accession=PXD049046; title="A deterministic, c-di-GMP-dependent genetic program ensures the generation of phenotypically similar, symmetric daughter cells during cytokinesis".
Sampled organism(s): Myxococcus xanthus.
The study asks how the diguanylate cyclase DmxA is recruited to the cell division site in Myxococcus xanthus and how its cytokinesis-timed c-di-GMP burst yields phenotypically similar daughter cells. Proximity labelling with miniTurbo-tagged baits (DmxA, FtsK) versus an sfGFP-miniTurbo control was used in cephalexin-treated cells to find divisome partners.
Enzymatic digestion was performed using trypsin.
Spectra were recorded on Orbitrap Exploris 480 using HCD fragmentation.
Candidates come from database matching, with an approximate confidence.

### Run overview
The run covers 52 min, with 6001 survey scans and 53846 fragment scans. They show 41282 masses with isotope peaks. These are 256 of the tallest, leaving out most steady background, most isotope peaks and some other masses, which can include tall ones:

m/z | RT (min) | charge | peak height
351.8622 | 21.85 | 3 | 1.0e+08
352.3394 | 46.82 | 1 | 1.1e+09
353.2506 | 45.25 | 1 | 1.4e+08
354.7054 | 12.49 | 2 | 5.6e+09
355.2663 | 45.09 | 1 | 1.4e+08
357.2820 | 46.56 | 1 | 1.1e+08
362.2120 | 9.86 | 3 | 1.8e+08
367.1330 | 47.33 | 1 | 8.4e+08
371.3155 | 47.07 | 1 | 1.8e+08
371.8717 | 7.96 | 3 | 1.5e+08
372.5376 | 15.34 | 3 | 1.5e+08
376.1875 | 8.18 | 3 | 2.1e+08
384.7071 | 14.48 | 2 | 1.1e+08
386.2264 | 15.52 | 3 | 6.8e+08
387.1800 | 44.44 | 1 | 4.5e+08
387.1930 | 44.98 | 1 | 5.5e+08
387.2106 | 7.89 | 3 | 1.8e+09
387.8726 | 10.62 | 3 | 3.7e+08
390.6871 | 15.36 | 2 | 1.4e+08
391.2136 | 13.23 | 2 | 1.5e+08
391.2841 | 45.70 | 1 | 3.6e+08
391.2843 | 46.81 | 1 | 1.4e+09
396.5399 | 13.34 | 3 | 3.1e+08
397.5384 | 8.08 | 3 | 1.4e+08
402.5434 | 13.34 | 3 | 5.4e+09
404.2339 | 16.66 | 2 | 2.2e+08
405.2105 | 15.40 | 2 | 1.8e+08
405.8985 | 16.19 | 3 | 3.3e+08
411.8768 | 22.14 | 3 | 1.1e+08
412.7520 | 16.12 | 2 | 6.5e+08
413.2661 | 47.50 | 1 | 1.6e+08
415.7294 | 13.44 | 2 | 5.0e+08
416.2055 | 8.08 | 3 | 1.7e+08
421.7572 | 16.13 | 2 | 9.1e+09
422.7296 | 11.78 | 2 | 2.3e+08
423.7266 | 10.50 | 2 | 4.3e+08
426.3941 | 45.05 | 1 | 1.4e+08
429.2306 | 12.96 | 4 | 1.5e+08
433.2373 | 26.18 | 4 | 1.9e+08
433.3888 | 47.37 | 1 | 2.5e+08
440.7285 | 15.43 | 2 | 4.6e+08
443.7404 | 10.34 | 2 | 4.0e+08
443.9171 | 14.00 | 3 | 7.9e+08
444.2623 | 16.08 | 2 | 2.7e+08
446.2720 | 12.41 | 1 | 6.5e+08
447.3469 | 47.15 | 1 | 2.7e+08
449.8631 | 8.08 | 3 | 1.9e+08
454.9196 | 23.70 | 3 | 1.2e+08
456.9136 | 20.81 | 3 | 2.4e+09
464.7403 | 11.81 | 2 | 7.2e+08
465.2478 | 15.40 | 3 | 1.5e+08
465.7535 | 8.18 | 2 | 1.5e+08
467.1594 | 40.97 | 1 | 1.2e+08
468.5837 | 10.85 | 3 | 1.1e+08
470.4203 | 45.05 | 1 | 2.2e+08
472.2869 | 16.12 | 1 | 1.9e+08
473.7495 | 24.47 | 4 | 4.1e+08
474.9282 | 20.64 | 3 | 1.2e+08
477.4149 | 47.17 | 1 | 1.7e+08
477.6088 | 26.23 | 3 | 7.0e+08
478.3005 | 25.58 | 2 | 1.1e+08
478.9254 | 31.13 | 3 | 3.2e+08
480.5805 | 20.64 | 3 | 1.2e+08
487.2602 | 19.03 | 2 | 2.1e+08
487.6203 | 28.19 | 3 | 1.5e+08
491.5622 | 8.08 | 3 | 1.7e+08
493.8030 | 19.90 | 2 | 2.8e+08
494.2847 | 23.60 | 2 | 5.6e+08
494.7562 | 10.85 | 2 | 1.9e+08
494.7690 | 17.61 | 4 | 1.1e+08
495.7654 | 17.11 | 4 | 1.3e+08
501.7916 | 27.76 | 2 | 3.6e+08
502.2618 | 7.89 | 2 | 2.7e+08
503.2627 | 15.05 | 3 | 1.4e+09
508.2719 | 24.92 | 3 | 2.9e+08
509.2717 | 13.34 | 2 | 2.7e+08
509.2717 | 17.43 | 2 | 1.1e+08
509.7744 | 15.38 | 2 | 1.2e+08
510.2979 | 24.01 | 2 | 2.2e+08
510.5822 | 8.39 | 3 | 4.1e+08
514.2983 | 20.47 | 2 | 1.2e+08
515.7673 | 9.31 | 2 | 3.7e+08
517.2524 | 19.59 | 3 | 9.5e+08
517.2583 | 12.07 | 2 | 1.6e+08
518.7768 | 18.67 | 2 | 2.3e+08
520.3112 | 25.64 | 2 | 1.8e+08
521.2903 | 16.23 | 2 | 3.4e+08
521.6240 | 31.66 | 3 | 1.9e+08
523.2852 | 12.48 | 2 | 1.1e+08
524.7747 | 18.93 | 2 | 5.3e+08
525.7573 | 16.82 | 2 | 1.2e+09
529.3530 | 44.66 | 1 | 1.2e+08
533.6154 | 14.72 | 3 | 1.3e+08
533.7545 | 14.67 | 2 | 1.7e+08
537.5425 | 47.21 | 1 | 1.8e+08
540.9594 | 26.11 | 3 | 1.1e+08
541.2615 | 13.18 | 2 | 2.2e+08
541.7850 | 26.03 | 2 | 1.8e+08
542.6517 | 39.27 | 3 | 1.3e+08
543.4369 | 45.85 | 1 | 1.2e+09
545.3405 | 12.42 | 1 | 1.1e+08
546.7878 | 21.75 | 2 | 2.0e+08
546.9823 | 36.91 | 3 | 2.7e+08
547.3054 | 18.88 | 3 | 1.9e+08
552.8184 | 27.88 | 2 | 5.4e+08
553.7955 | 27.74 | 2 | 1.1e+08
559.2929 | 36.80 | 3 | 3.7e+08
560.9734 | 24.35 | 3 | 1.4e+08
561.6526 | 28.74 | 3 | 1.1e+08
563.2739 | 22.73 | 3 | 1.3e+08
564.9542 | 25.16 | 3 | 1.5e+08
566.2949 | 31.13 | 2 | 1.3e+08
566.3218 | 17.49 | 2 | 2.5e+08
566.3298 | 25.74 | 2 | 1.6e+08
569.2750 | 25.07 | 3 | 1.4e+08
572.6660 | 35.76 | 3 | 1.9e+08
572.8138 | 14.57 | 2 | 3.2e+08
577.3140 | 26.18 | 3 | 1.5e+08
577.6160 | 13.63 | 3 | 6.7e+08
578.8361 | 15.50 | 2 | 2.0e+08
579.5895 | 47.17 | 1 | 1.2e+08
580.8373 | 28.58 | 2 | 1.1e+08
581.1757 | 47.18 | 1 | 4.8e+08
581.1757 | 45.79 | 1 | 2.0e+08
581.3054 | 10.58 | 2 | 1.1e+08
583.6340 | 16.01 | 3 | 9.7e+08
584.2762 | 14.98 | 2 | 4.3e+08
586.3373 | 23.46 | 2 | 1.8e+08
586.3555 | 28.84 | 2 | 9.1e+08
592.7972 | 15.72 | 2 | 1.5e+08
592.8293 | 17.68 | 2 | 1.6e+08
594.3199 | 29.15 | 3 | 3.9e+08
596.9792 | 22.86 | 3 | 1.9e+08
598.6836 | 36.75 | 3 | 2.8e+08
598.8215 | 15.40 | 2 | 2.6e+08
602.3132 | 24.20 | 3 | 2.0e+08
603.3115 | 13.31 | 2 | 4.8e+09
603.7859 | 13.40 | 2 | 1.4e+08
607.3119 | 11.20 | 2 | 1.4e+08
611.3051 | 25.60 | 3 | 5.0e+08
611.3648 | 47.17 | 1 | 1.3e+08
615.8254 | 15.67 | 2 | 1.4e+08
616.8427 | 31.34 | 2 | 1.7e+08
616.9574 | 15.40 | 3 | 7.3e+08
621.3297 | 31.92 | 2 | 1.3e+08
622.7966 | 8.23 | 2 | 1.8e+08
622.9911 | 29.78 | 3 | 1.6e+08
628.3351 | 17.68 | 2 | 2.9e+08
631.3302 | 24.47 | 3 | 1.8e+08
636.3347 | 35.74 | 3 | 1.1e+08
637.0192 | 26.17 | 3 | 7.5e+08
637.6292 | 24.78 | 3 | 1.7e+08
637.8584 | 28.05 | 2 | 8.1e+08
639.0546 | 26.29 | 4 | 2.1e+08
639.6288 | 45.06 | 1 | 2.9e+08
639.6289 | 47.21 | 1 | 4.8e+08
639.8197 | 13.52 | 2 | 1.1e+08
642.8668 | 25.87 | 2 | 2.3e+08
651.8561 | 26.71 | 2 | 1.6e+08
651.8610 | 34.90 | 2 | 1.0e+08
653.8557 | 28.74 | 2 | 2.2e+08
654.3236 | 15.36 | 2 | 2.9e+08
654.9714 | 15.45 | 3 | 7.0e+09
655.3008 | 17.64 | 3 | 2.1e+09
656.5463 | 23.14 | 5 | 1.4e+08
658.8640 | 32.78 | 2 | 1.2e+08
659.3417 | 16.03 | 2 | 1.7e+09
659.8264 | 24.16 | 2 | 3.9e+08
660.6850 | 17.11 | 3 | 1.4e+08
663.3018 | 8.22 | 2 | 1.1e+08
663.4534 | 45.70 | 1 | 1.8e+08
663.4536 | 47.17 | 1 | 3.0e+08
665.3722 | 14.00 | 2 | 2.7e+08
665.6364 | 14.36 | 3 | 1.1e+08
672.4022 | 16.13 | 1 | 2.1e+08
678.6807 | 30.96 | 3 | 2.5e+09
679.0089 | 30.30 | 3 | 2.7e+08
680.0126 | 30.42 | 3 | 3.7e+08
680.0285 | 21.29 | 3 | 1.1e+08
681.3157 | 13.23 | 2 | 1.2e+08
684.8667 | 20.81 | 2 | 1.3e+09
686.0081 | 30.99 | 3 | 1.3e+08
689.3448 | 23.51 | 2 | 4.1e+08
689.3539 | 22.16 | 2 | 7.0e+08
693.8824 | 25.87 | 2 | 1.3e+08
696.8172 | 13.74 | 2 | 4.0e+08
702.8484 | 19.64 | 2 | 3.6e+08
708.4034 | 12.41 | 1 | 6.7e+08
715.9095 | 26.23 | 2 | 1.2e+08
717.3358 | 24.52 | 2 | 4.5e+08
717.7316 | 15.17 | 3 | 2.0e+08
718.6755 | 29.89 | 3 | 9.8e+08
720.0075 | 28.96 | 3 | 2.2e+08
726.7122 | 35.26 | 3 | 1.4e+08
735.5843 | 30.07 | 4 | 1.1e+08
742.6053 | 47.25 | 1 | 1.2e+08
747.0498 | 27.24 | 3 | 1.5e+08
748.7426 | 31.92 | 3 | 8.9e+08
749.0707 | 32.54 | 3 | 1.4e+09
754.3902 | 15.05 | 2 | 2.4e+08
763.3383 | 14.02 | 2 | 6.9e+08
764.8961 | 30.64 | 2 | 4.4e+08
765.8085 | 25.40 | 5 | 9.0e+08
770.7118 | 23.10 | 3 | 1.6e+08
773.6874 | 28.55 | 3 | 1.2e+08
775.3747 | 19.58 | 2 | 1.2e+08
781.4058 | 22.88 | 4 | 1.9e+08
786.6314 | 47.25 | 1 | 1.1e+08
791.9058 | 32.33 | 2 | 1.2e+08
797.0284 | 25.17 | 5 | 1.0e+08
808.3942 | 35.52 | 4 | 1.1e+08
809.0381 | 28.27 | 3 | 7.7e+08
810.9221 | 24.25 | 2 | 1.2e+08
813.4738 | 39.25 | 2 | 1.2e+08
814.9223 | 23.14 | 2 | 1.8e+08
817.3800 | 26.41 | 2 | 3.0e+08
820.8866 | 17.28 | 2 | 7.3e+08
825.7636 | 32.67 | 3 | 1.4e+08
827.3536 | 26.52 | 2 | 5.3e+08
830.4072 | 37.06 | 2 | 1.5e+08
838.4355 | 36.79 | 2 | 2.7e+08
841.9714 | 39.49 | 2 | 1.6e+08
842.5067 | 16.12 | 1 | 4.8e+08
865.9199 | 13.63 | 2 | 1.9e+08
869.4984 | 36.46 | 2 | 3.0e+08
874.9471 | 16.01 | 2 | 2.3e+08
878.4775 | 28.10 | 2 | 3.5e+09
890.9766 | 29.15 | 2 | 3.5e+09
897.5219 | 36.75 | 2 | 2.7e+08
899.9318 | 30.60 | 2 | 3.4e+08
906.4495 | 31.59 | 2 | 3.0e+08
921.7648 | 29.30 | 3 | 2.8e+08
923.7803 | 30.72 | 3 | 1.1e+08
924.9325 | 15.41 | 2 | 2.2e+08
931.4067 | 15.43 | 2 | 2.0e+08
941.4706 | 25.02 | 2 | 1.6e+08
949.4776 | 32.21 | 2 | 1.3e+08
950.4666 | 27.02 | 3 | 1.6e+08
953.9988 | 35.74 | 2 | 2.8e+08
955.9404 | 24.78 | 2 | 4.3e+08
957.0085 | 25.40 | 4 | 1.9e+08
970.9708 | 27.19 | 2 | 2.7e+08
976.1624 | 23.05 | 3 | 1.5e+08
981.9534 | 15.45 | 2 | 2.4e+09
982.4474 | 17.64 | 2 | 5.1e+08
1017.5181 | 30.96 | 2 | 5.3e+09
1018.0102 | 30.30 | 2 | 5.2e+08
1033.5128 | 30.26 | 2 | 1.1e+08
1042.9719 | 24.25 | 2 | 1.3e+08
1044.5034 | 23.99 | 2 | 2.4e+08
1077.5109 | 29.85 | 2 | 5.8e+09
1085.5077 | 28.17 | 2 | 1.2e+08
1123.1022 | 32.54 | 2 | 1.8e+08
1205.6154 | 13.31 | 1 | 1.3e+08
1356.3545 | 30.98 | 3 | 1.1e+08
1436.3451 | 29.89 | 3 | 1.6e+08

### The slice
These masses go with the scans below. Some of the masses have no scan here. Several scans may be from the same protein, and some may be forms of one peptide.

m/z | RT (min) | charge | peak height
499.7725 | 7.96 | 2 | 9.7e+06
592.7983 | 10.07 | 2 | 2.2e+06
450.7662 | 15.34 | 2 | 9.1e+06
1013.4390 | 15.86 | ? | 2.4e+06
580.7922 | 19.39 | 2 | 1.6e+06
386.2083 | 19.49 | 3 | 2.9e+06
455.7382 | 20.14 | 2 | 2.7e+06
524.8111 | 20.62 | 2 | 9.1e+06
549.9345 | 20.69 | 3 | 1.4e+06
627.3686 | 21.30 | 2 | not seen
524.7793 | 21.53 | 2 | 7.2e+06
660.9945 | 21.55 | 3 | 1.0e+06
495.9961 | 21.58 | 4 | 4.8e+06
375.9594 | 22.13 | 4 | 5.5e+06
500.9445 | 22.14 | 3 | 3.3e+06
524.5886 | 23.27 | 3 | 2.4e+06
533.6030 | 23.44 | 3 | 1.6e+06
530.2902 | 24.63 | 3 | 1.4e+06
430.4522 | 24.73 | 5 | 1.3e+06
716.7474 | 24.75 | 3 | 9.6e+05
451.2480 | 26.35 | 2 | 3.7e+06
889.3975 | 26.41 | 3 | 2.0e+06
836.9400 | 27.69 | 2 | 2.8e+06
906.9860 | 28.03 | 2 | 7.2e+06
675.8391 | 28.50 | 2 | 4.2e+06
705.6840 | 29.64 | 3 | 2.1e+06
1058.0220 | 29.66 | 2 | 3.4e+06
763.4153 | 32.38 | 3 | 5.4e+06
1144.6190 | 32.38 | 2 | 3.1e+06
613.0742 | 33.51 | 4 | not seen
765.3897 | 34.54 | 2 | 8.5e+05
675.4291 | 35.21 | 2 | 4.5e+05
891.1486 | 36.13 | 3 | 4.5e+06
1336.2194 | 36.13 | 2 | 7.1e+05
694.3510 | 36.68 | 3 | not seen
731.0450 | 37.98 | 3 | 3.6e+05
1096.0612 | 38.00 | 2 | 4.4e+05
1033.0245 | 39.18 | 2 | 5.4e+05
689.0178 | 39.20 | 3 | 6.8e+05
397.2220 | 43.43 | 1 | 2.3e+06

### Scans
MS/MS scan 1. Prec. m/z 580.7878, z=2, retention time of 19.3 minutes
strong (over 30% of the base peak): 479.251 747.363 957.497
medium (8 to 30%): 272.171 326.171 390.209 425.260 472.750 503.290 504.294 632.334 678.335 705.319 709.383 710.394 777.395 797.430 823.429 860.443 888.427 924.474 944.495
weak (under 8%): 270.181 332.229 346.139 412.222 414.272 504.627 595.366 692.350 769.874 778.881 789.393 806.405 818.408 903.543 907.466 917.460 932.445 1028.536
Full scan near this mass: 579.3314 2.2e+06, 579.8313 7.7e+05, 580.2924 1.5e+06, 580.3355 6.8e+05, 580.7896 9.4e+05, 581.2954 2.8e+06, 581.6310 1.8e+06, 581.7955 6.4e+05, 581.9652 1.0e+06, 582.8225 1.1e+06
Proposed sequence: DTFSDAVHLR
ID confidence: confident
Source protein: Terpene synthase (MXAN_6247, Q1CYZ7)
Peak identities: {"346.139": "b3-H2O", "390.209": "y7-H2O++", "425.260": "y3", "472.750": "y8++", "595.366": "y5", "710.394": "y6", "797.430": "y7", "944.495": "y8"}
Probably mixed in: GKEFQDITNETFKGK, 3+, precursor 581.30. Ions: y3 332.229, b6 705.319, y6 709.383, b7 818.408, y7 823.429, y8 924.474

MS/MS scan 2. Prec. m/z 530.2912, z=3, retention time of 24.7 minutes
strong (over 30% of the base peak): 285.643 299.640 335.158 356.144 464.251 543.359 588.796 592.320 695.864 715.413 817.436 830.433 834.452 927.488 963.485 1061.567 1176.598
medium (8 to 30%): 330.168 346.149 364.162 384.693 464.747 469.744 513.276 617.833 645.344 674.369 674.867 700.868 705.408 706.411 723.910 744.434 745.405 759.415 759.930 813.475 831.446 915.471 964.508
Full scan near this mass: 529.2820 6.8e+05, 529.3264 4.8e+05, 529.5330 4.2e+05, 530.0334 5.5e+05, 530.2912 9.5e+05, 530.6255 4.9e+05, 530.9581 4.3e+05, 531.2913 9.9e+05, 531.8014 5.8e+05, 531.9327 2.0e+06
Proposed sequence: VVTLDPFDDKQLAK
ID confidence: confident
Source protein: Zinc-binding protein (carG, Q50888)
Peak identities: {"330.168": "int. TLD", "588.796": "y10++", "645.344": "y11++", "695.864": "y12++", "745.405": "y13++", "817.436": "y7", "964.508": "y8", "1061.567": "y9", "1176.598": "y10"}
Probably mixed in: HPEPHAVLGIHPDGDGVVIR, 4+, precursor 529.53. Ions: b3 364.162, y5 543.359, y7 715.413, y8 830.433, y9 927.488

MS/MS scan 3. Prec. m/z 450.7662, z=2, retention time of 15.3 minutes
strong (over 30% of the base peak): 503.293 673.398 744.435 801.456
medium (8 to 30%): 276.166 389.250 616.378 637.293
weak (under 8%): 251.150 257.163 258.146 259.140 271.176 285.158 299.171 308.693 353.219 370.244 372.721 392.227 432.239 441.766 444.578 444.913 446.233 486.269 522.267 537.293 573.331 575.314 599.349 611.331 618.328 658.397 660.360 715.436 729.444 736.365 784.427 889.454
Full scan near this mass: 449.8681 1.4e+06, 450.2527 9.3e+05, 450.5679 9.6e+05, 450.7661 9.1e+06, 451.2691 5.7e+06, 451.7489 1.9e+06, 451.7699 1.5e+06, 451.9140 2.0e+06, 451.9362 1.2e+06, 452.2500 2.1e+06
Proposed sequence: VGAGLNITR
ID confidence: confident
Source protein: Long-chain fatty acid transporter (ompP1, Q6ZZC4)
Peak identities: {"259.140": "y2-NH3", "276.166": "y2", "285.158": "b4", "299.171": "int. GAGL", "308.693": "y5++", "372.721": "y7++", "389.250": "y3", "392.227": "y8-H2O++", "441.766": "p-H2O++", "486.269": "y4-NH3", "503.293": "y4", "599.349": "y5-NH3", "616.378": "y5", "673.398": "y6", "744.435": "y7", "784.427": "y8-NH3", "801.456": "y8"}

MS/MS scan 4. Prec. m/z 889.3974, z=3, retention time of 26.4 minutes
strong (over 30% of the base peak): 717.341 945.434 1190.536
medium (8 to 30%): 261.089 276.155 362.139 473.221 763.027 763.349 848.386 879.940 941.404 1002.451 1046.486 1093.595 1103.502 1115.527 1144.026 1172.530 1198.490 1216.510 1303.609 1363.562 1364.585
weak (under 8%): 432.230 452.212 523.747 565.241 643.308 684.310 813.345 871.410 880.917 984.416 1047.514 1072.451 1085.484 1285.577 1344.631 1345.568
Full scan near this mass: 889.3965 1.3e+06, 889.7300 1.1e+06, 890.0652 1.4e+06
Proposed sequence: METPPQEQMGSFISGTPMPTQDEK
ID confidence: confident
Source protein: DUF4870 domain-containing protein (HNV28_15725, A0A4Y6CBK0)
Peak identities: {"261.089": "b2", "276.155": "y2", "362.139": "b3", "452.212": "int. PPQE", "473.221": "y8++", "523.747": "y9++", "643.308": "y12-H2O++", "684.310": "b6", "717.341": "y6", "813.345": "b7", "848.386": "y7", "941.404": "b8", "945.434": "y8", "1046.486": "y9", "1072.451": "b9", "1085.484": "y10-H2O", "1103.502": "y10", "1144.026": "y21-H2O++", "1172.530": "y11-H2O", "1190.536": "y11", "1198.490": "b11-H2O", "1216.510": "b11", "1303.609": "y12", "1345.568": "b12-H2O", "1363.562": "b12"}

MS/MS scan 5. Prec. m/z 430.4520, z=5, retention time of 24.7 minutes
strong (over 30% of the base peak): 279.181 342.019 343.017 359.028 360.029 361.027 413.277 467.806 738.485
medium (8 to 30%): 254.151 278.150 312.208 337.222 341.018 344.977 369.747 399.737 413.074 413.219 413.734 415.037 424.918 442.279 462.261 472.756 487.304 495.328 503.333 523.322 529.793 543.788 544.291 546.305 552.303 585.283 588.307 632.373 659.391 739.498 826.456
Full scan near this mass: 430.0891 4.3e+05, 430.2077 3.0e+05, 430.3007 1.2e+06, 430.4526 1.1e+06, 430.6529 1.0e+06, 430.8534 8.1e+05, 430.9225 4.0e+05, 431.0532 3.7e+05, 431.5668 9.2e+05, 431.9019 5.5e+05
Proposed sequence: LKNFSHVPYQPVGPVKLPK
ID confidence: fairly confident
Source protein: Terpene synthase (MXAN_6247, Q1CYZ7)
Peak identities: {"254.151": "int. PVG", "312.208": "y9+++", "369.747": "y7++", "413.734": "b7++", "462.261": "b8++", "467.806": "y9++", "523.322": "y10-NH3++", "543.788": "b9++", "544.291": "b9++ 13C", "738.485": "y7", "826.456": "b7"}

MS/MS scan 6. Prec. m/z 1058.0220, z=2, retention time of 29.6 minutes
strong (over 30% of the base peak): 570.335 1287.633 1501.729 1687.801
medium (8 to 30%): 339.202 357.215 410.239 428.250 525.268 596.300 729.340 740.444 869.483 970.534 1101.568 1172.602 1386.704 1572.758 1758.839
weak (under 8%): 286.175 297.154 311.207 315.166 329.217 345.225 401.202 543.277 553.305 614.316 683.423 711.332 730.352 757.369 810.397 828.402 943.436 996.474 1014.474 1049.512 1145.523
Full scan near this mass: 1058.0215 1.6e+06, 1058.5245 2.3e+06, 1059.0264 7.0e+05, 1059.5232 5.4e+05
Proposed sequence: AATLADADVDAMTEGLPQGLR
ID confidence: confident
Source protein: non-specific serine/threonine protein kinase (MXAN_4841, Q1D2X1)
Peak identities: {"286.175": "int. ATL", "329.217": "a4", "339.202": "b4-H2O", "345.225": "y3", "357.215": "b4", "401.202": "int. TLAD", "410.239": "b5-H2O", "428.250": "b5", "525.268": "b6-H2O", "543.277": "b6", "553.305": "y5-NH3", "570.335": "y5", "596.300": "b7-H2O", "614.316": "b7", "683.423": "y6", "711.332": "b8-H2O", "729.340": "b8", "740.444": "y7", "810.397": "b9-H2O", "828.402": "b9", "869.483": "y8", "943.436": "b10", "970.534": "y9", "996.474": "b11-H2O", "1014.474": "b11", "1049.512": "p-NH3++", "1101.568": "y10", "1145.523": "b12", "1172.602": "y11", "1287.633": "y12", "1386.704": "y13", "1501.729": "y14", "1572.758": "y15", "1687.801": "y16", "1758.839": "y17"}

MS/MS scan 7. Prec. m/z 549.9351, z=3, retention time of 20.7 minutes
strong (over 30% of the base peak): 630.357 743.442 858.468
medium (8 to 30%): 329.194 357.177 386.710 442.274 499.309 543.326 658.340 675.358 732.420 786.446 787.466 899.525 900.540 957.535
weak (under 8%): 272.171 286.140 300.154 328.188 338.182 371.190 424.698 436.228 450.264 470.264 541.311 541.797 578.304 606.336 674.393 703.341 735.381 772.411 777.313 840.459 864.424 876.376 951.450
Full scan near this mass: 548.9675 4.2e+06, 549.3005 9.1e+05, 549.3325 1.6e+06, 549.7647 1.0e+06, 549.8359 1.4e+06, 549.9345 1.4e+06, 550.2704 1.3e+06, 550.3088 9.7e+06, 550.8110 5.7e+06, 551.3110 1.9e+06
Proposed sequence: GDADFRDVPPAFQGR
ID confidence: fairly confident
Source protein: Long-chain fatty acid transporter (ompP1, Q6ZZC4)
Peak identities: {"338.182": "y6++", "386.710": "y7++", "578.304": "y5", "675.358": "y6", "772.411": "y7", "777.313": "b7", "876.376": "b8"}
Probably mixed in: AAVDLSTLGPR, 2+, precursor 550.31. Ions: y2 272.171, y3 329.194, b4 357.177, y4 442.274, b5 470.264, y5 543.326, y6 630.357, b7 658.340, y7 743.442, y8 858.468, y9 957.535

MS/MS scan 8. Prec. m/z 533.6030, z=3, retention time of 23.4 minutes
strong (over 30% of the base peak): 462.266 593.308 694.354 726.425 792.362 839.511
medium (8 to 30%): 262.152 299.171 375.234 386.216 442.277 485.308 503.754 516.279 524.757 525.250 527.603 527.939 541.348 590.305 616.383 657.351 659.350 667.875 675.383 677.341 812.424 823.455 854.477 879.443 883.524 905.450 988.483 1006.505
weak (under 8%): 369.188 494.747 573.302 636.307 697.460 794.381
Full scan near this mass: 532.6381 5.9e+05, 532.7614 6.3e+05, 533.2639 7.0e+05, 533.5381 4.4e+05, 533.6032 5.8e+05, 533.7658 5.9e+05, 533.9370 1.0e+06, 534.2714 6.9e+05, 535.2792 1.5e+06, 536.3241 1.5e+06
Proposed sequence: RQTFGSDLTMSLSR
ID confidence: confident
Source protein: Terpene synthase (MXAN_6247, Q1CYZ7)
Peak identities: {"262.152": "y2", "369.188": "b3-NH3", "375.234": "y3", "386.216": "b3", "462.266": "y4", "494.747": "b9-H2O++", "503.754": "b9++", "524.757": "y10-H2O++", "525.250": "y10-NH3++", "527.603": "p-H2O+++", "527.939": "p-H2O+++ 13C", "590.305": "b5", "593.308": "y5", "677.341": "b6", "694.354": "y6", "792.362": "b7", "905.450": "b8", "988.483": "b9-H2O", "1006.505": "b9"}

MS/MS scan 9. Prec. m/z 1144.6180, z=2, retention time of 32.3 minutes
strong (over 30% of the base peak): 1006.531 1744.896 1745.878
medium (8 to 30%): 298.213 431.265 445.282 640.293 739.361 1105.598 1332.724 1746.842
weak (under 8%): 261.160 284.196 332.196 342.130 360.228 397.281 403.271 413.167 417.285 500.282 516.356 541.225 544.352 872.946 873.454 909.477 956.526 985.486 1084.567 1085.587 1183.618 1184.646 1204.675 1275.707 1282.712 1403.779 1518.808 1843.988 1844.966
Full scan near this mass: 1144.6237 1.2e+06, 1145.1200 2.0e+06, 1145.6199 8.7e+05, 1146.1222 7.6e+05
Proposed sequence: LALFVPEDAGAVVPPPTNPVER
ID confidence: confident
Source protein: Terpene synthase (MXAN_6247, Q1CYZ7)
Peak identities: {"261.160": "int. LF", "298.213": "b3", "332.196": "int. ALF", "342.130": "int. PED", "360.228": "int. LFV", "413.167": "int. PEDA", "417.285": "a4", "431.265": "int. ALFV", "445.282": "b4", "500.282": "y4", "516.356": "a5", "541.225": "int. PEDAGA", "544.352": "b5", "872.946": "y17++", "873.454": "y17++ 13C", "909.477": "y8", "956.526": "b9", "1006.531": "y9", "1084.567": "b11", "1105.598": "y10", "1183.618": "b12", "1204.675": "y11", "1275.707": "y12", "1282.712": "b13", "1332.724": "y13", "1403.779": "y14", "1518.808": "y15", "1744.896": "y17", "1843.988": "y18"}

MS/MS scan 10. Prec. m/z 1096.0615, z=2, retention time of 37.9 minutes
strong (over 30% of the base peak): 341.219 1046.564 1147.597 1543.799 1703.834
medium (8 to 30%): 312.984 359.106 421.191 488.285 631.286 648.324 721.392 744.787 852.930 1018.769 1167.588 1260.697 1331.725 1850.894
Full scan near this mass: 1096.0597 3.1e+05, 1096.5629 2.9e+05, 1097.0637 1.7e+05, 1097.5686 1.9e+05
Proposed sequence: NLLFC[Carbamidomethyl]PDAITPEVMGSLSVK
ID confidence: fairly confident
Source protein: non-specific serine/threonine protein kinase (MXAN_4841, Q1D2X1)
Peak identities: {"341.219": "b3", "421.191": "int. LFC[Carbamidomethyl]", "488.285": "b4", "631.286": "b5-NH3", "648.324": "b5", "721.392": "y7", "1046.564": "y10", "1147.597": "y11", "1260.697": "y12", "1331.725": "y13", "1543.799": "y15", "1703.834": "y16", "1850.894": "y17"}

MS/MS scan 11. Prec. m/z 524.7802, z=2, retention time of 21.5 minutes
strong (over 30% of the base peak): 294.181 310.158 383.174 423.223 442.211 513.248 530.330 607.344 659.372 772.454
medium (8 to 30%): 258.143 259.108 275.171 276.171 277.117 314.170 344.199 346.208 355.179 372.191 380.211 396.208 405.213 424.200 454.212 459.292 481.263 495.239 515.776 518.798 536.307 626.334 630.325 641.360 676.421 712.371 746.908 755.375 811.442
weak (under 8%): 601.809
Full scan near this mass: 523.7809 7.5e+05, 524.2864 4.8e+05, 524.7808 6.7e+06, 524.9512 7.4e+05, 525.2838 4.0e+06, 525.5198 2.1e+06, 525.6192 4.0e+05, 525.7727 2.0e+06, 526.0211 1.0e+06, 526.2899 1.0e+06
Proposed sequence: SK[Biotin]AIEFK
ID confidence: fairly confident
Source protein: non-specific serine/threonine protein kinase (MXAN_4841, Q1D2X1)
Peak identities: {"259.108": "int. EF-H2O", "276.171": "y2-H2O", "277.117": "int. EF", "294.181": "y2", "314.170": "int. AIE", "405.213": "y3-H2O", "423.223": "y3", "424.200": "b2-H2O", "442.211": "b2", "481.263": "y6++", "495.239": "b3-H2O", "513.248": "b3", "515.776": "p-H2O++", "536.307": "y4", "607.344": "y5", "626.334": "b4", "755.375": "b5"}

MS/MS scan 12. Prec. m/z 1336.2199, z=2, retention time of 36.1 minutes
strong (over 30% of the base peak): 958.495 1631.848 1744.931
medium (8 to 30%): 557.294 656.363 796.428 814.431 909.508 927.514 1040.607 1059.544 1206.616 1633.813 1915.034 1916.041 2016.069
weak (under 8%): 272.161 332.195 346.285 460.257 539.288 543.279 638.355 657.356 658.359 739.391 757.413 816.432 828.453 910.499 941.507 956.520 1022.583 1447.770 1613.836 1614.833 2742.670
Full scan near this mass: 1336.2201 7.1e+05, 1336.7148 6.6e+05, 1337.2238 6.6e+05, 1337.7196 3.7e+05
Proposed sequence: LDVTAGVTGILPSLQFTPTGGSVQGQK
ID confidence: fairly confident
Source protein: Long-chain fatty acid transporter (ompP1, Q6ZZC4)
Peak identities: {"272.161": "int. VTA", "332.195": "y3", "460.257": "y4", "539.288": "b6-H2O", "557.294": "b6", "638.355": "b7-H2O", "656.363": "b7", "739.391": "b8-H2O", "757.413": "b8", "796.428": "b9-H2O", "814.431": "b9", "816.432": "y16++", "909.508": "b10-H2O", "927.514": "b10", "958.495": "y10", "1022.583": "b11-H2O", "1040.607": "b11", "1059.544": "y11", "1206.616": "y12", "1447.770": "y14", "1613.836": "y16-H2O", "1614.833": "y16-NH3", "1631.848": "y16", "1744.931": "y17", "1915.034": "y19", "1916.041": "y19 13C", "2016.069": "y20"}

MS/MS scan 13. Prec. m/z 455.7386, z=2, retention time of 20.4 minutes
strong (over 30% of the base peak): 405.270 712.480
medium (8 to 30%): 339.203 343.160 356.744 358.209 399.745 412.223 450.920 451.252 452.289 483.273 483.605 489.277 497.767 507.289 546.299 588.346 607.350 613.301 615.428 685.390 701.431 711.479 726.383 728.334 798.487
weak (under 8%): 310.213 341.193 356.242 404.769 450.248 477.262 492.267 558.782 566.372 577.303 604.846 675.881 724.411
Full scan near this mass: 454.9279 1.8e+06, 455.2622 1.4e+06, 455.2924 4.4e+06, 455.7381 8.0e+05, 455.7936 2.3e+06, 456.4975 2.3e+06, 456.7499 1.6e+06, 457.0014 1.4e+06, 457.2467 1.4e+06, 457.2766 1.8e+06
Proposed sequence: SPISMTFK
ID confidence: fairly confident
Source protein: Long-chain fatty acid transporter (ompP1, Q6ZZC4)
Peak identities: {"412.223": "y7++", "613.301": "y5", "726.383": "y6"}

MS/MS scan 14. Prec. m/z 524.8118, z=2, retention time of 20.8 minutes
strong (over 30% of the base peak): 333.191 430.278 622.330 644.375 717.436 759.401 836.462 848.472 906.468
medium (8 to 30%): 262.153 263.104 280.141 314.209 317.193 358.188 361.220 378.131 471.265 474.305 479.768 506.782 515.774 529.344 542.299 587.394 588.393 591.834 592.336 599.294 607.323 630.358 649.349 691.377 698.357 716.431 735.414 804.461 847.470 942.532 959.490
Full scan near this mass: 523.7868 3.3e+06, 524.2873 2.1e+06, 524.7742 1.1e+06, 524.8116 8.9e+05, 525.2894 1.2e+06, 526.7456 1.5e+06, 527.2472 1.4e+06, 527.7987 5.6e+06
Proposed sequence: LVTLGVQYR
ID confidence: fairly confident
Source protein: Long-chain fatty acid transporter (ompP1, Q6ZZC4)
Peak identities: {"314.209": "b3", "622.330": "y5", "735.414": "y6", "836.462": "y7"}
Probably mixed in: AQMELLVSR, 2+, precursor 523.79. Ions: y2 262.153, y3 361.220, y4 474.305, y6 716.431, y7 847.470

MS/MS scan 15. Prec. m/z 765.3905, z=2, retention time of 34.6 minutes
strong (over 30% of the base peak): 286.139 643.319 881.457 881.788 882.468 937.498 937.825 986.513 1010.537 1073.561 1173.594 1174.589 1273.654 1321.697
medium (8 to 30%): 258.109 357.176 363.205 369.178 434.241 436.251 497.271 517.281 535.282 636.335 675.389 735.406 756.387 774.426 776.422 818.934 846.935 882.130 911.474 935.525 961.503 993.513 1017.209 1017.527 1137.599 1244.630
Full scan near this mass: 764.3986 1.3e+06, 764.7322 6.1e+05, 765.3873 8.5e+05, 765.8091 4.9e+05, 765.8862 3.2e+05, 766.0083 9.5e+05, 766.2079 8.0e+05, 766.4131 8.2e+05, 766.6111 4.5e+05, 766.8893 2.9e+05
Proposed sequence: VDAAYQFVNLFDK
ID confidence: fairly confident
Source protein: Long-chain fatty acid transporter (ompP1, Q6ZZC4)
Peak identities: {"258.109": "int. DAA", "286.139": "b3", "357.176": "b4", "636.335": "y5", "735.406": "y6", "756.387": "p-H2O++", "882.468": "y7", "993.513": "y8-NH3", "1010.537": "y8", "1173.594": "y9", "1244.630": "y10"}
Probably mixed in: VAAPPPAATPAAPAPAAEKPVEKPGHQVTSPFVGTFYR, 5+, precursor 765.81. Ions: y5 643.319, y8 986.513, y10 1174.589, y11 1273.654

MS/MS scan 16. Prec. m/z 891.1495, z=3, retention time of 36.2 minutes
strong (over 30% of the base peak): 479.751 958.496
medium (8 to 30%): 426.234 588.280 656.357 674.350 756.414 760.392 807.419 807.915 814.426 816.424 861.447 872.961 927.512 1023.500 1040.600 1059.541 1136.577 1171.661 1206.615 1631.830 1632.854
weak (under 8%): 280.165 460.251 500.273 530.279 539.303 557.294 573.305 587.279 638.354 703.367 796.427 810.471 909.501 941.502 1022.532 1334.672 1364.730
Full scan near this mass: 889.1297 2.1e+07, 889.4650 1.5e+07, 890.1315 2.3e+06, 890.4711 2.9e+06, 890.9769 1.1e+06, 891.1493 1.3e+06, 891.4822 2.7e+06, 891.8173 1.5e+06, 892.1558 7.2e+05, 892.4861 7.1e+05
The same neutral mass as scan 12, at another charge and at about the same time. Recurring here: scan 12's b10, b11, y4, y10, y11, y12, y16 and y16++.
Proposed sequence: LDVTAGVTGILPSLQFTPTGGSVQGQK
ID confidence: confident
Source protein: Long-chain fatty acid transporter (ompP1, Q6ZZC4)
Peak identities: {"280.165": "y5++", "426.234": "int. PSLQ", "460.251": "y4", "479.751": "y10++", "500.273": "b5", "530.279": "y11++", "557.294": "b6", "573.305": "int. PSLQF", "638.354": "b7-H2O", "656.357": "b7", "674.350": "int. PSLQFT", "703.367": "y7", "760.392": "y8", "796.427": "b9-H2O", "807.419": "y16-H2O++", "807.915": "y16-NH3++", "814.426": "b9", "816.424": "y16++", "861.447": "y9", "872.961": "y17++", "909.501": "b10-H2O", "927.512": "b10", "958.496": "y10", "1040.600": "b11", "1059.541": "y11", "1206.615": "y12", "1334.672": "y13", "1631.830": "y16"}

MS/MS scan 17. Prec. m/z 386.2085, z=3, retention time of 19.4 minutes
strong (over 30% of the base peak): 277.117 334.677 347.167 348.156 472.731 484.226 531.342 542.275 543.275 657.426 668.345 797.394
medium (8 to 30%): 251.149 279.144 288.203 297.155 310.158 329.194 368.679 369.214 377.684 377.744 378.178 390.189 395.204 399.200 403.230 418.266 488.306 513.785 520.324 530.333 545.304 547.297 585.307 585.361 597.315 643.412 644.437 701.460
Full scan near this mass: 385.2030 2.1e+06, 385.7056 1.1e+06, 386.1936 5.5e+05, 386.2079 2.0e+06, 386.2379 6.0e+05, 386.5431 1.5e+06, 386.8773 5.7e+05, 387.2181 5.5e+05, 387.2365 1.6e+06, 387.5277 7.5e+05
Proposed sequence: LVFEAIHN[Deamidated]GR
ID confidence: fairly confident
Source protein: Protein QmcA (HNV28_24640, A0A7Y4ILI5)
Peak identities: {"334.677": "y6++", "347.167": "y3", "348.156": "int. FEA", "390.189": "y7-H2O++", "399.200": "y7++", "472.731": "y8++", "484.226": "y4", "597.315": "y5", "668.345": "y6", "797.394": "y7"}

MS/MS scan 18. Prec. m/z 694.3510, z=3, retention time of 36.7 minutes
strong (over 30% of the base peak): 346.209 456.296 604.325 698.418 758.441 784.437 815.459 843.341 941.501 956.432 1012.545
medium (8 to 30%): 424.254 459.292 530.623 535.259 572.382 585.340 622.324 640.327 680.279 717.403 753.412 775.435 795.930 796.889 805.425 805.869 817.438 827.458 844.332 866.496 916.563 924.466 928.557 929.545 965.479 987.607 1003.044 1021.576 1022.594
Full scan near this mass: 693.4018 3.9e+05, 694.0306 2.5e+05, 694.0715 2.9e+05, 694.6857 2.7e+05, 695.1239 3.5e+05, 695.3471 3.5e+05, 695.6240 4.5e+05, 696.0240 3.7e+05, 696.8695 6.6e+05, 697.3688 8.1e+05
Proposed sequence: M[Oxidation]QQFEYIIANELEPLAR
ID confidence: confident
Source protein: Terpene synthase (MXAN_6247, Q1CYZ7)
Peak identities: {"456.296": "y4", "585.340": "y5", "680.279": "b5", "698.418": "y6", "827.458": "y7", "843.341": "b6", "924.466": "y8-NH3", "941.501": "y8", "956.432": "b7", "1012.545": "y9"}

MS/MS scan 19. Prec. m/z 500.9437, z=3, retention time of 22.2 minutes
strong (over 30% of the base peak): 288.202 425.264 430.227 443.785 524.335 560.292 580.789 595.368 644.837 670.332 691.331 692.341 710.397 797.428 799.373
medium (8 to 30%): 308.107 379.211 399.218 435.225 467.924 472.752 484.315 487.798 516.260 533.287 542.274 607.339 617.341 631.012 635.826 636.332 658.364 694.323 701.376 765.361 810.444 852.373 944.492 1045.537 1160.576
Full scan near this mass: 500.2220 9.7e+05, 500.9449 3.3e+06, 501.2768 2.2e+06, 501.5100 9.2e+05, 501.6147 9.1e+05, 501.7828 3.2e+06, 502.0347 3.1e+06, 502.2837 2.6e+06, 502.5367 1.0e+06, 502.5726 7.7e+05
Relative to scan 1, this peptide measures about 340.25 Da heavier. Recurring here: that scan's y3, y5, y6, y7, y8 and y8++.
Proposed sequence: VLKDTFSDAVHLR
ID confidence: confident
Source protein: Terpene synthase (MXAN_6247, Q1CYZ7)
Peak identities: {"288.202": "y2", "399.218": "y7++", "425.264": "y3", "430.227": "y11+++", "467.924": "y12+++", "472.752": "y8++", "524.335": "y4", "580.789": "y10++", "595.368": "y5", "635.826": "y11-H2O++", "636.332": "y11-NH3++", "644.837": "y11++", "701.376": "y12++", "710.397": "y6", "797.428": "y7", "944.492": "y8", "1045.537": "y9", "1160.576": "y10"}

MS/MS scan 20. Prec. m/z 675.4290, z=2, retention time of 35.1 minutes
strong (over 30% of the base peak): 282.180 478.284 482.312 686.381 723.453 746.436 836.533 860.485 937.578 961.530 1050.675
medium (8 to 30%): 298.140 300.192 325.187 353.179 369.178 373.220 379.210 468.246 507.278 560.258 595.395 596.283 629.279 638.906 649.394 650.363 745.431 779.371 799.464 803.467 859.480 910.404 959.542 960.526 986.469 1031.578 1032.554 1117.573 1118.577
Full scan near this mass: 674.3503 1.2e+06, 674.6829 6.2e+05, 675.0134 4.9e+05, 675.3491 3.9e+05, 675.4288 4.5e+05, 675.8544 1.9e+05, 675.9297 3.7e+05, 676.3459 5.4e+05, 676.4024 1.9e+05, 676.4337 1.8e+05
Proposed sequence: LSVITIQLPPLR
ID confidence: confident
Source protein: Sigma-54-dependent Fis family transcriptional regulator (BHS09_01720, A0AAF1D821)
Peak identities: {"282.180": "b3-H2O", "300.192": "b3", "482.312": "y4", "595.395": "y5", "723.453": "y6", "836.533": "y7", "937.578": "y8", "1050.675": "y9"}

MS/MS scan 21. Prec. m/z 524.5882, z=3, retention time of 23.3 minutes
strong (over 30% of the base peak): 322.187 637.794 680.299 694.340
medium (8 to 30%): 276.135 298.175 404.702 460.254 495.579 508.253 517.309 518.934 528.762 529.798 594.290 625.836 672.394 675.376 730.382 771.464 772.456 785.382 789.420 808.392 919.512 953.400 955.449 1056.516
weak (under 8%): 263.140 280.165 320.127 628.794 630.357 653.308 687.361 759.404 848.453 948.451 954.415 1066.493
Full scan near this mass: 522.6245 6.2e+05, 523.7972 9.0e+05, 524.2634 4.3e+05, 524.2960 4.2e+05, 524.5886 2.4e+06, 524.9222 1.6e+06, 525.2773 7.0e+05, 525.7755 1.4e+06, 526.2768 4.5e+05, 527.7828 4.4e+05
Proposed sequence: SPISMTFKGDADFR
ID confidence: confident
Source protein: Long-chain fatty acid transporter (ompP1, Q6ZZC4)
Peak identities: {"280.165": "b3-H2O", "298.175": "b3", "320.127": "int. SMT", "322.187": "y2", "404.702": "y7++", "495.579": "y13+++", "508.253": "y4", "528.762": "y9++", "594.290": "y10++", "628.794": "y11-H2O++", "637.794": "y11++", "680.299": "y6", "694.340": "y12++", "808.392": "y7", "955.449": "y8", "1056.516": "y9"}

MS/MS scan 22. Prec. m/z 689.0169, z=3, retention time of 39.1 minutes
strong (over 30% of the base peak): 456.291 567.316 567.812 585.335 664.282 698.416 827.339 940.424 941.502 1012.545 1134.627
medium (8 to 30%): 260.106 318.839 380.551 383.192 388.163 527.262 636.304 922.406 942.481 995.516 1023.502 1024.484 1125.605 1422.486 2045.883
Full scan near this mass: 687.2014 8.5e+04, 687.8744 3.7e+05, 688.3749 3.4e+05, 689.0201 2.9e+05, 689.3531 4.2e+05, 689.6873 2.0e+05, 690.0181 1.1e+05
Against scan 18, this peptide measures about 16.00 Da lighter. Recurring here: scan 18's y4, y5, y6, y8 and y9. Shifted by that mass: scan 18's b5 to 664.282, b6 to 827.339, b7 to 940.424.
Proposed sequence: MQQFEYIIANELEPLAR
ID confidence: confident
Source protein: Terpene synthase (MXAN_6247, Q1CYZ7)
Peak identities: {"260.106": "b2", "388.163": "b3", "456.291": "y4", "567.316": "y5-H2O", "585.335": "y5", "664.282": "b5", "698.416": "y6", "827.339": "b6", "922.406": "b7-H2O", "940.424": "b7", "941.502": "y8", "995.516": "y9-NH3", "1012.545": "y9", "1125.605": "y10"}

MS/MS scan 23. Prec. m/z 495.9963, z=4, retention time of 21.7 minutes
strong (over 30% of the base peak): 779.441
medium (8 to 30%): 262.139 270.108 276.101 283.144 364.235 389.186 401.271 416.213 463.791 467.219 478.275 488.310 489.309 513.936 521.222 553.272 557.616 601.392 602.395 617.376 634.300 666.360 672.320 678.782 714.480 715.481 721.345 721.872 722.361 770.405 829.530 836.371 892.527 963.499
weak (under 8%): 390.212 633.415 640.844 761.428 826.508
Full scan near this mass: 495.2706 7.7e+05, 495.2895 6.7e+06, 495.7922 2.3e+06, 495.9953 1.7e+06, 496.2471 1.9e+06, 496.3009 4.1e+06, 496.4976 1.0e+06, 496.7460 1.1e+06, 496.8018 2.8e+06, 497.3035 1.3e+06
Proposed sequence: FYMPYSTKPSPHLDAAR
ID confidence: fairly confident
Source protein: Terpene synthase (MXAN_6247, Q1CYZ7)
Peak identities: {"283.144": "a2", "390.212": "y7++", "513.936": "y14+++", "521.222": "b4-H2O", "557.616": "y15+++", "721.872": "y13++", "770.405": "y14++", "963.499": "y9"}
Probably mixed in: M[Oxidation]QIILLDK, 2+, precursor 495.29. Ions: y2 262.139, b2 276.101, b3 389.186, y4 488.310, y5 601.392, y6 714.480

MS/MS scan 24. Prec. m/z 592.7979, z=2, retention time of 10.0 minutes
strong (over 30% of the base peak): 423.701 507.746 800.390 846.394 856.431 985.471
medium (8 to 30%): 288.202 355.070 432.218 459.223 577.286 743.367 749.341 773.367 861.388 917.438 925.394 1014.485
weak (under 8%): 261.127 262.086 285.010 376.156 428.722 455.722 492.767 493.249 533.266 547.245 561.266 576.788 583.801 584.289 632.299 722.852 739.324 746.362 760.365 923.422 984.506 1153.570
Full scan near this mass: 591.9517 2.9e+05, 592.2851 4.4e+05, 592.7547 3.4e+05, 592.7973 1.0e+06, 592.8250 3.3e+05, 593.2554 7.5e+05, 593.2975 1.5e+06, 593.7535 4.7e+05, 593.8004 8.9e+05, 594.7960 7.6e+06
Proposed sequence: AVPAPSETEGAR
ID confidence: confident
Source protein: non-specific serine/threonine protein kinase (MXAN_2177, Q1DAC3)
Peak identities: {"423.701": "y8++", "432.218": "y4", "459.223": "y9++", "507.746": "y10++", "533.266": "y5", "584.289": "p-NH3++", "749.341": "y7", "846.394": "y8", "917.438": "y9", "1014.485": "y10"}

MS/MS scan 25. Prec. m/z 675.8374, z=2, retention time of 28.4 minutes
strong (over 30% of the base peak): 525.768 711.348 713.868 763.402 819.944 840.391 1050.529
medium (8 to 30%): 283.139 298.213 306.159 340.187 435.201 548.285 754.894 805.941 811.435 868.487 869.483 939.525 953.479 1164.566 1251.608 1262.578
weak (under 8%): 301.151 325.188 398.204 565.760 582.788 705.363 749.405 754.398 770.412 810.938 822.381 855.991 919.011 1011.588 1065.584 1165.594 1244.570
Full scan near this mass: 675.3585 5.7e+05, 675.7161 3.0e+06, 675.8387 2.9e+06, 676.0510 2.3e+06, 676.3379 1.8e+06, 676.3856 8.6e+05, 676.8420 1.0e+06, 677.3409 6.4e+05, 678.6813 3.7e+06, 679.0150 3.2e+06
Proposed sequence: VSNPIEYIEMR
ID confidence: confident
Source protein: Terpene synthase (MXAN_6247, Q1CYZ7)
Peak identities: {"283.139": "b3-H2O", "301.151": "b3", "306.159": "y2", "325.188": "int. NPI", "340.187": "int. PIE", "398.204": "b4", "435.201": "y3", "525.768": "y8++", "548.285": "y4", "582.788": "y9++", "711.348": "y5", "822.381": "y6-H2O", "840.391": "y6", "953.479": "y7", "1050.529": "y8", "1164.566": "y9", "1251.608": "y10"}

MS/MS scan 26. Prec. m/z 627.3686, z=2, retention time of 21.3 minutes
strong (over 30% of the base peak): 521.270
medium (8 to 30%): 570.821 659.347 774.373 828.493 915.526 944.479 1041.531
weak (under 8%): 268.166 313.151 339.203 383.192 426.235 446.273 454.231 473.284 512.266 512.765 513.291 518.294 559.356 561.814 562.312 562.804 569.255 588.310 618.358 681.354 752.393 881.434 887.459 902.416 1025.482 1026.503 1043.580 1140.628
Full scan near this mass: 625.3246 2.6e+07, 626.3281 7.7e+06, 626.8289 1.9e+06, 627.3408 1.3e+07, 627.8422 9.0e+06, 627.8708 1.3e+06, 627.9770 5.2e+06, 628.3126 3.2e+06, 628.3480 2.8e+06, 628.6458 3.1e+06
Proposed sequence: LPQSPTALGLTR
ID confidence: fairly confident
Source protein: Terpene synthase (MXAN_6247, Q1CYZ7)
Peak identities: {"313.151": "int. PQS", "339.203": "b3", "426.235": "b4", "446.273": "y4", "513.291": "y10-H2O++", "559.356": "y5", "561.814": "y11-H2O++", "562.312": "y11-NH3++", "570.821": "y11++", "618.358": "p-H2O++", "828.493": "y8", "915.526": "y9", "1043.580": "y10", "1140.628": "y11"}
Probably mixed in: LVPGIDADNLAR, 2+, precursor 627.34. Ions: y4 473.284, y5 588.310, y6 659.347, y7 774.373, y8 887.459, y9 944.479, y10 1041.531

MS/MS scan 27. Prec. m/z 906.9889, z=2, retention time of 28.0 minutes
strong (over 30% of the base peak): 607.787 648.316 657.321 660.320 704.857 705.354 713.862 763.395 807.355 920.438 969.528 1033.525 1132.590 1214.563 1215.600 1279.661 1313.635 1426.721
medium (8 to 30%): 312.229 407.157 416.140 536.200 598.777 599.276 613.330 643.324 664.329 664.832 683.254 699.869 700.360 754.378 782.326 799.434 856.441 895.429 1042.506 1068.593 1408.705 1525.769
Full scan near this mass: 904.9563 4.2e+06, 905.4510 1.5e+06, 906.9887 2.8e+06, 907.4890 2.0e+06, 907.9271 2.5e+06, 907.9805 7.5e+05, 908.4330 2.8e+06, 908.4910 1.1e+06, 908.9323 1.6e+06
Proposed sequence: ALLATAGTELVEASPVDR
ID confidence: tentative
Next best: LLQDMGVSAPELERVR (doubtful)
Source protein: GTP cyclohydrolase (BHS09_26785, A0AAE6G3F6), if the peptide is right
Peak identities (top candidate): {"713.862": "y14-H2O++", "1215.600": "y11", "1426.721": "y14-H2O"}
Probably mixed in: YGGEEFVIIM[Oxidation]PETDAK, 2+, precursor 907.93. Ions: b4 407.157, b5 536.200, y6 660.320, y7 807.355, y8 920.438, y9 1033.525, y10 1132.590, y11 1279.661, y12 1408.705

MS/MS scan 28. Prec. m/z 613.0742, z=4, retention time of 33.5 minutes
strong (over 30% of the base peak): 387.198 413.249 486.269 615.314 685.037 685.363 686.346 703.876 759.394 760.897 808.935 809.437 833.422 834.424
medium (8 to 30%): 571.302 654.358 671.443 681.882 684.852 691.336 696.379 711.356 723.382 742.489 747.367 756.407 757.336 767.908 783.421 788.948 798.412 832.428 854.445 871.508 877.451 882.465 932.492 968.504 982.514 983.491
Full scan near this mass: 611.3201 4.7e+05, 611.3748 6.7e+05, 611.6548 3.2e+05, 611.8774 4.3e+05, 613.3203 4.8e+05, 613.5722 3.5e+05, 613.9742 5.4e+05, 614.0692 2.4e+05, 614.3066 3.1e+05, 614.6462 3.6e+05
Proposed sequence: KVGGAPWSANLVEHAVFAEVPDR
ID confidence: fairly confident
Source protein: Terpene synthase (MXAN_6247, Q1CYZ7)
Peak identities: {"387.198": "y3", "413.249": "b5", "486.269": "y4", "615.314": "y5", "684.852": "y12++", "686.346": "y6", "696.379": "b7", "759.394": "b15++", "783.421": "b8", "798.412": "y14++", "808.935": "b16++", "809.437": "b16++ 13C", "833.422": "y7", "854.445": "b9", "877.451": "y16++", "882.465": "b17++", "932.492": "y8", "968.504": "b10", "982.514": "b19++"}

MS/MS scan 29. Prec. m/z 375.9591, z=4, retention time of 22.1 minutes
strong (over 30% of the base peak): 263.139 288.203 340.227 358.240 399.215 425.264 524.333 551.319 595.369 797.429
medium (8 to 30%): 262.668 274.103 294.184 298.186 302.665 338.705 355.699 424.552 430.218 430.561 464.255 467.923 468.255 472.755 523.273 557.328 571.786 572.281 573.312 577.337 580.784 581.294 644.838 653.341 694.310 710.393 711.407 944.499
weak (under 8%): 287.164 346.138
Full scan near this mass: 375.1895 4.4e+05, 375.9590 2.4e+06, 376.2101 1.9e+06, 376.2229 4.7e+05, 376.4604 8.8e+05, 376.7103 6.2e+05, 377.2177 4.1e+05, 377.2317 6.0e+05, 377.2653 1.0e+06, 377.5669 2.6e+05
Same neutral mass as scan 19, in a different charge state and at about the same time. The peaks in common include scan 19's y7, y7++, y8, y8++, y10++, y11++, y11+++ and y12+++.
Proposed sequence: VLKDTFSDAVHLR
ID confidence: confident
Source protein: Terpene synthase (MXAN_6247, Q1CYZ7)
Peak identities: {"262.668": "y4++", "274.103": "int. SDA", "288.203": "y2", "298.186": "y5++", "355.699": "y6++", "399.215": "y7++", "425.264": "y3", "430.218": "y11+++", "467.923": "y12+++", "468.255": "y12+++ 13C", "472.755": "y8++", "523.273": "y9++", "524.333": "y4", "557.328": "b5", "571.786": "y10-H2O++", "572.281": "y10-NH3++", "580.784": "y10++", "595.369": "y5", "644.838": "y11++", "710.393": "y6", "797.429": "y7", "944.499": "y8"}

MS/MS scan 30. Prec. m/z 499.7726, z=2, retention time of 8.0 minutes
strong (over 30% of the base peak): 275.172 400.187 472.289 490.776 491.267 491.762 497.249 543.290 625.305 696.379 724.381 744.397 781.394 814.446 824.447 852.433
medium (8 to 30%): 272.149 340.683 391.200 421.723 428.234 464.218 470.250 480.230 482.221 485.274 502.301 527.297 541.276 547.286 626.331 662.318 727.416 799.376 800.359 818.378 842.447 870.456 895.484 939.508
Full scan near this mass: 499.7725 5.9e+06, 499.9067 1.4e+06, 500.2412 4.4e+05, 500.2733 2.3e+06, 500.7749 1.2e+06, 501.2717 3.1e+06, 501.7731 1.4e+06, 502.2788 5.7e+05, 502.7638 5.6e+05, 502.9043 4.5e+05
Proposed sequence: RPQDQVGAK
ID confidence: confident
Source protein: Terpene synthase (MXAN_6247, Q1CYZ7)
Peak identities: {"275.172": "y3", "391.200": "b7++", "421.723": "y8++", "485.274": "y5-NH3", "490.776": "p-H2O++", "491.267": "p-NH3++", "497.249": "b4", "502.301": "y5", "625.305": "b5", "696.379": "a6", "724.381": "b6", "781.394": "b7", "842.447": "y8", "852.433": "b8"}

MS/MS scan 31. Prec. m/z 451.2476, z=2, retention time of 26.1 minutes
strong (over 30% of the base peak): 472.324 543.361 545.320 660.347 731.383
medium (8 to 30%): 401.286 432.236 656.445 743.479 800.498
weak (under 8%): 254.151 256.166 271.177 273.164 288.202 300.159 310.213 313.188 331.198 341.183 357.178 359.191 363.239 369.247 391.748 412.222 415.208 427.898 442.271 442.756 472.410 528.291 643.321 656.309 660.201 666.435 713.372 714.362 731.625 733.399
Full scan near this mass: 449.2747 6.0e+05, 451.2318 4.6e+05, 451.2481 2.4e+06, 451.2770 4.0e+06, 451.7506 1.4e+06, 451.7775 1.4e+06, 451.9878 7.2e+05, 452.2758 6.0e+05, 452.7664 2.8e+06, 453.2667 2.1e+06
Proposed sequence: GLADLWAR
ID confidence: confident
Source protein: Terpene synthase (MXAN_6247, Q1CYZ7)
Peak identities: {"273.164": "y4++", "357.178": "b4", "415.208": "y3-NH3", "432.236": "y3", "528.291": "y4-NH3", "545.320": "y4", "643.321": "y5-NH3", "660.347": "y5", "713.372": "y6-H2O", "714.362": "y6-NH3", "731.383": "y6"}
Probably mixed in: TGSLAALLR, 2+, precursor 451.28. Ions: y2 288.202, b4 359.191, y3 401.286, y4 472.324, y5 543.361, y6 656.445, y7 743.479, y8 800.498

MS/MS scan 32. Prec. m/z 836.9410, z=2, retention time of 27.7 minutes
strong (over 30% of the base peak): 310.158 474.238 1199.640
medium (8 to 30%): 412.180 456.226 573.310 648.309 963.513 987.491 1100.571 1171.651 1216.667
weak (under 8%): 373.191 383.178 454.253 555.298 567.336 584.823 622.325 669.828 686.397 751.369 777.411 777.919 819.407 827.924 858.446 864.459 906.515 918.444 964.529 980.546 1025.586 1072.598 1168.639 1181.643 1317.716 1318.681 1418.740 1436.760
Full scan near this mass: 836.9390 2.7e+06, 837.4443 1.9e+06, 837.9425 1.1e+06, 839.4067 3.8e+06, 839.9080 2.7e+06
Proposed sequence: HVPEGQPLELVK[Biotin]T
ID confidence: fairly confident
Source protein: Peptide methionine sulfoxide reductase MsrB (msrB, Q1D9V3)
Peak identities: {"373.191": "b7++", "412.180": "int. PEGQ", "456.226": "y2-H2O", "474.238": "y2", "555.298": "y3-H2O", "567.336": "int. LVK[Biotin]", "573.310": "y3", "622.325": "int. PEGQPL", "648.309": "b6", "686.397": "y4", "777.411": "b12++", "777.919": "b12++ 13C", "827.924": "p-H2O++", "858.446": "b8", "906.515": "int. PLELVK[Biotin]", "987.491": "b9", "1025.586": "y7", "1100.571": "b10", "1171.651": "a11", "1181.643": "b11-H2O", "1199.640": "b11", "1418.740": "y11-H2O", "1436.760": "y11"}

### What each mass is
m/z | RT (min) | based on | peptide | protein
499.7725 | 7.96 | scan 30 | RPQDQVGAK | Terpene synthase (Q1CYZ7)
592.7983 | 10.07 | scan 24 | AVPAPSETEGAR | non-specific serine/threonine protein kinase (Q1DAC3)
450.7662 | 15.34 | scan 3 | VGAGLNITR | ompP1
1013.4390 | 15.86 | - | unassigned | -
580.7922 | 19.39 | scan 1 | DTFSDAVHLR | Terpene synthase (Q1CYZ7)
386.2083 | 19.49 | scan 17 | LVFEAIHN[Deamidated]GR | Protein QmcA (A0A7Y4ILI5)
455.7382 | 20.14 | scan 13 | SPISMTFK | ompP1
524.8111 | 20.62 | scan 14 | LVTLGVQYR | ompP1
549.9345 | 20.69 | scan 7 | GDADFRDVPPAFQGR | ompP1
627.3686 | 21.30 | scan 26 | LPQSPTALGLTR | Terpene synthase (Q1CYZ7)
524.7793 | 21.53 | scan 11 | SK[Biotin]AIEFK | non-specific serine/threonine protein kinase (Q1D2X1)
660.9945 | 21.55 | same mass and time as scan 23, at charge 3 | FYMPYSTKPSPHLDAAR | Terpene synthase (Q1CYZ7)
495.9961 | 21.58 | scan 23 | FYMPYSTKPSPHLDAAR | Terpene synthase (Q1CYZ7)
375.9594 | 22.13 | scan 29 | VLKDTFSDAVHLR | Terpene synthase (Q1CYZ7)
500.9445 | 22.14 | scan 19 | VLKDTFSDAVHLR | Terpene synthase (Q1CYZ7)
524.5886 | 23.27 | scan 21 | SPISMTFKGDADFR | ompP1
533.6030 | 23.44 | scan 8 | RQTFGSDLTMSLSR | Terpene synthase (Q1CYZ7)
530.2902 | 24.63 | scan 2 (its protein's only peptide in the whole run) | VVTLDPFDDKQLAK | carG (rests on one peptide)
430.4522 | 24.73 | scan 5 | LKNFSHVPYQPVGPVKLPK | Terpene synthase (Q1CYZ7)
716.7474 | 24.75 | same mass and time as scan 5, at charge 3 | LKNFSHVPYQPVGPVKLPK | Terpene synthase (Q1CYZ7)
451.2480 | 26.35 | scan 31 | GLADLWAR | Terpene synthase (Q1CYZ7)
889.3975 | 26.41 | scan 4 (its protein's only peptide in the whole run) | METPPQEQMGSFISGTPMPTQDEK | DUF4870 domain-containing protein (A0A4Y6CBK0) (rests on one peptide)
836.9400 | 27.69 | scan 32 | HVPEGQPLELVK[Biotin]T | msrB
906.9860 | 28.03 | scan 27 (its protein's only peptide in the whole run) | ALLATAGTELVEASPVDR (uncertain) | GTP cyclohydrolase (A0AAE6G3F6), if the peptide is right (rests on one peptide)
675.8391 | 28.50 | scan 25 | VSNPIEYIEMR | Terpene synthase (Q1CYZ7)
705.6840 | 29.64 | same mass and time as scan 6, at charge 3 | AATLADADVDAMTEGLPQGLR | non-specific serine/threonine protein kinase (Q1D2X1)
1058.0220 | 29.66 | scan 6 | AATLADADVDAMTEGLPQGLR | non-specific serine/threonine protein kinase (Q1D2X1)
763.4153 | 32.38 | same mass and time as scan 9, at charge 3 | LALFVPEDAGAVVPPPTNPVER | Terpene synthase (Q1CYZ7)
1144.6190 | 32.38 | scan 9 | LALFVPEDAGAVVPPPTNPVER | Terpene synthase (Q1CYZ7)
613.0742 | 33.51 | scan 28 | KVGGAPWSANLVEHAVFAEVPDR | Terpene synthase (Q1CYZ7)
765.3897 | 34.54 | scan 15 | VDAAYQFVNLFDK | ompP1
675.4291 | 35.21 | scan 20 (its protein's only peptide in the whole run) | LSVITIQLPPLR | Sigma-54-dependent Fis family transcriptional regulator (A0AAF1D821) (rests on one peptide)
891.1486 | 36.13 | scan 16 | LDVTAGVTGILPSLQFTPTGGSVQGQK | ompP1
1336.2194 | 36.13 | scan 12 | LDVTAGVTGILPSLQFTPTGGSVQGQK | ompP1
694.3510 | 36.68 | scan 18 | M[Oxidation]QQFEYIIANELEPLAR | Terpene synthase (Q1CYZ7)
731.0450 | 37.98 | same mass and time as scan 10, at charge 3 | NLLFC[Carbamidomethyl]PDAITPEVMGSLSVK | non-specific serine/threonine protein kinase (Q1D2X1)
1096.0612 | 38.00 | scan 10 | NLLFC[Carbamidomethyl]PDAITPEVMGSLSVK | non-specific serine/threonine protein kinase (Q1D2X1)
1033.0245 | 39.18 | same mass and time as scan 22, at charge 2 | MQQFEYIIANELEPLAR | Terpene synthase (Q1CYZ7)
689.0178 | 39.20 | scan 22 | MQQFEYIIANELEPLAR | Terpene synthase (Q1CYZ7)
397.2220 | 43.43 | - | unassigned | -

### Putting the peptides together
- Scans 1, 5, 8, 9, 18, 19, 22, 23, 25, 26, 28, 29, 30 and 31: 12 peptides of Terpene synthase (MXAN_6247, Q1CYZ7). These scans cover residues 105-113, 184-194, 196-218, 227-239, 362-409, 497-526, 573-586 and 663-679 of its 755 residues.
- Scans 3, 7, 12, 13, 14, 15, 16 and 21: 7 peptides of Long-chain fatty acid transporter (ompP1, Q6ZZC4). These scans cover residues 60-86, 155-163, 204-235 and 359-371 of its 397 residues.
- Scans 6, 10 and 11: 3 peptides of non-specific serine/threonine protein kinase (MXAN_4841, Q1D2X1). These scans cover residues 22-28, 262-281 and 309-329 of its 404 residues.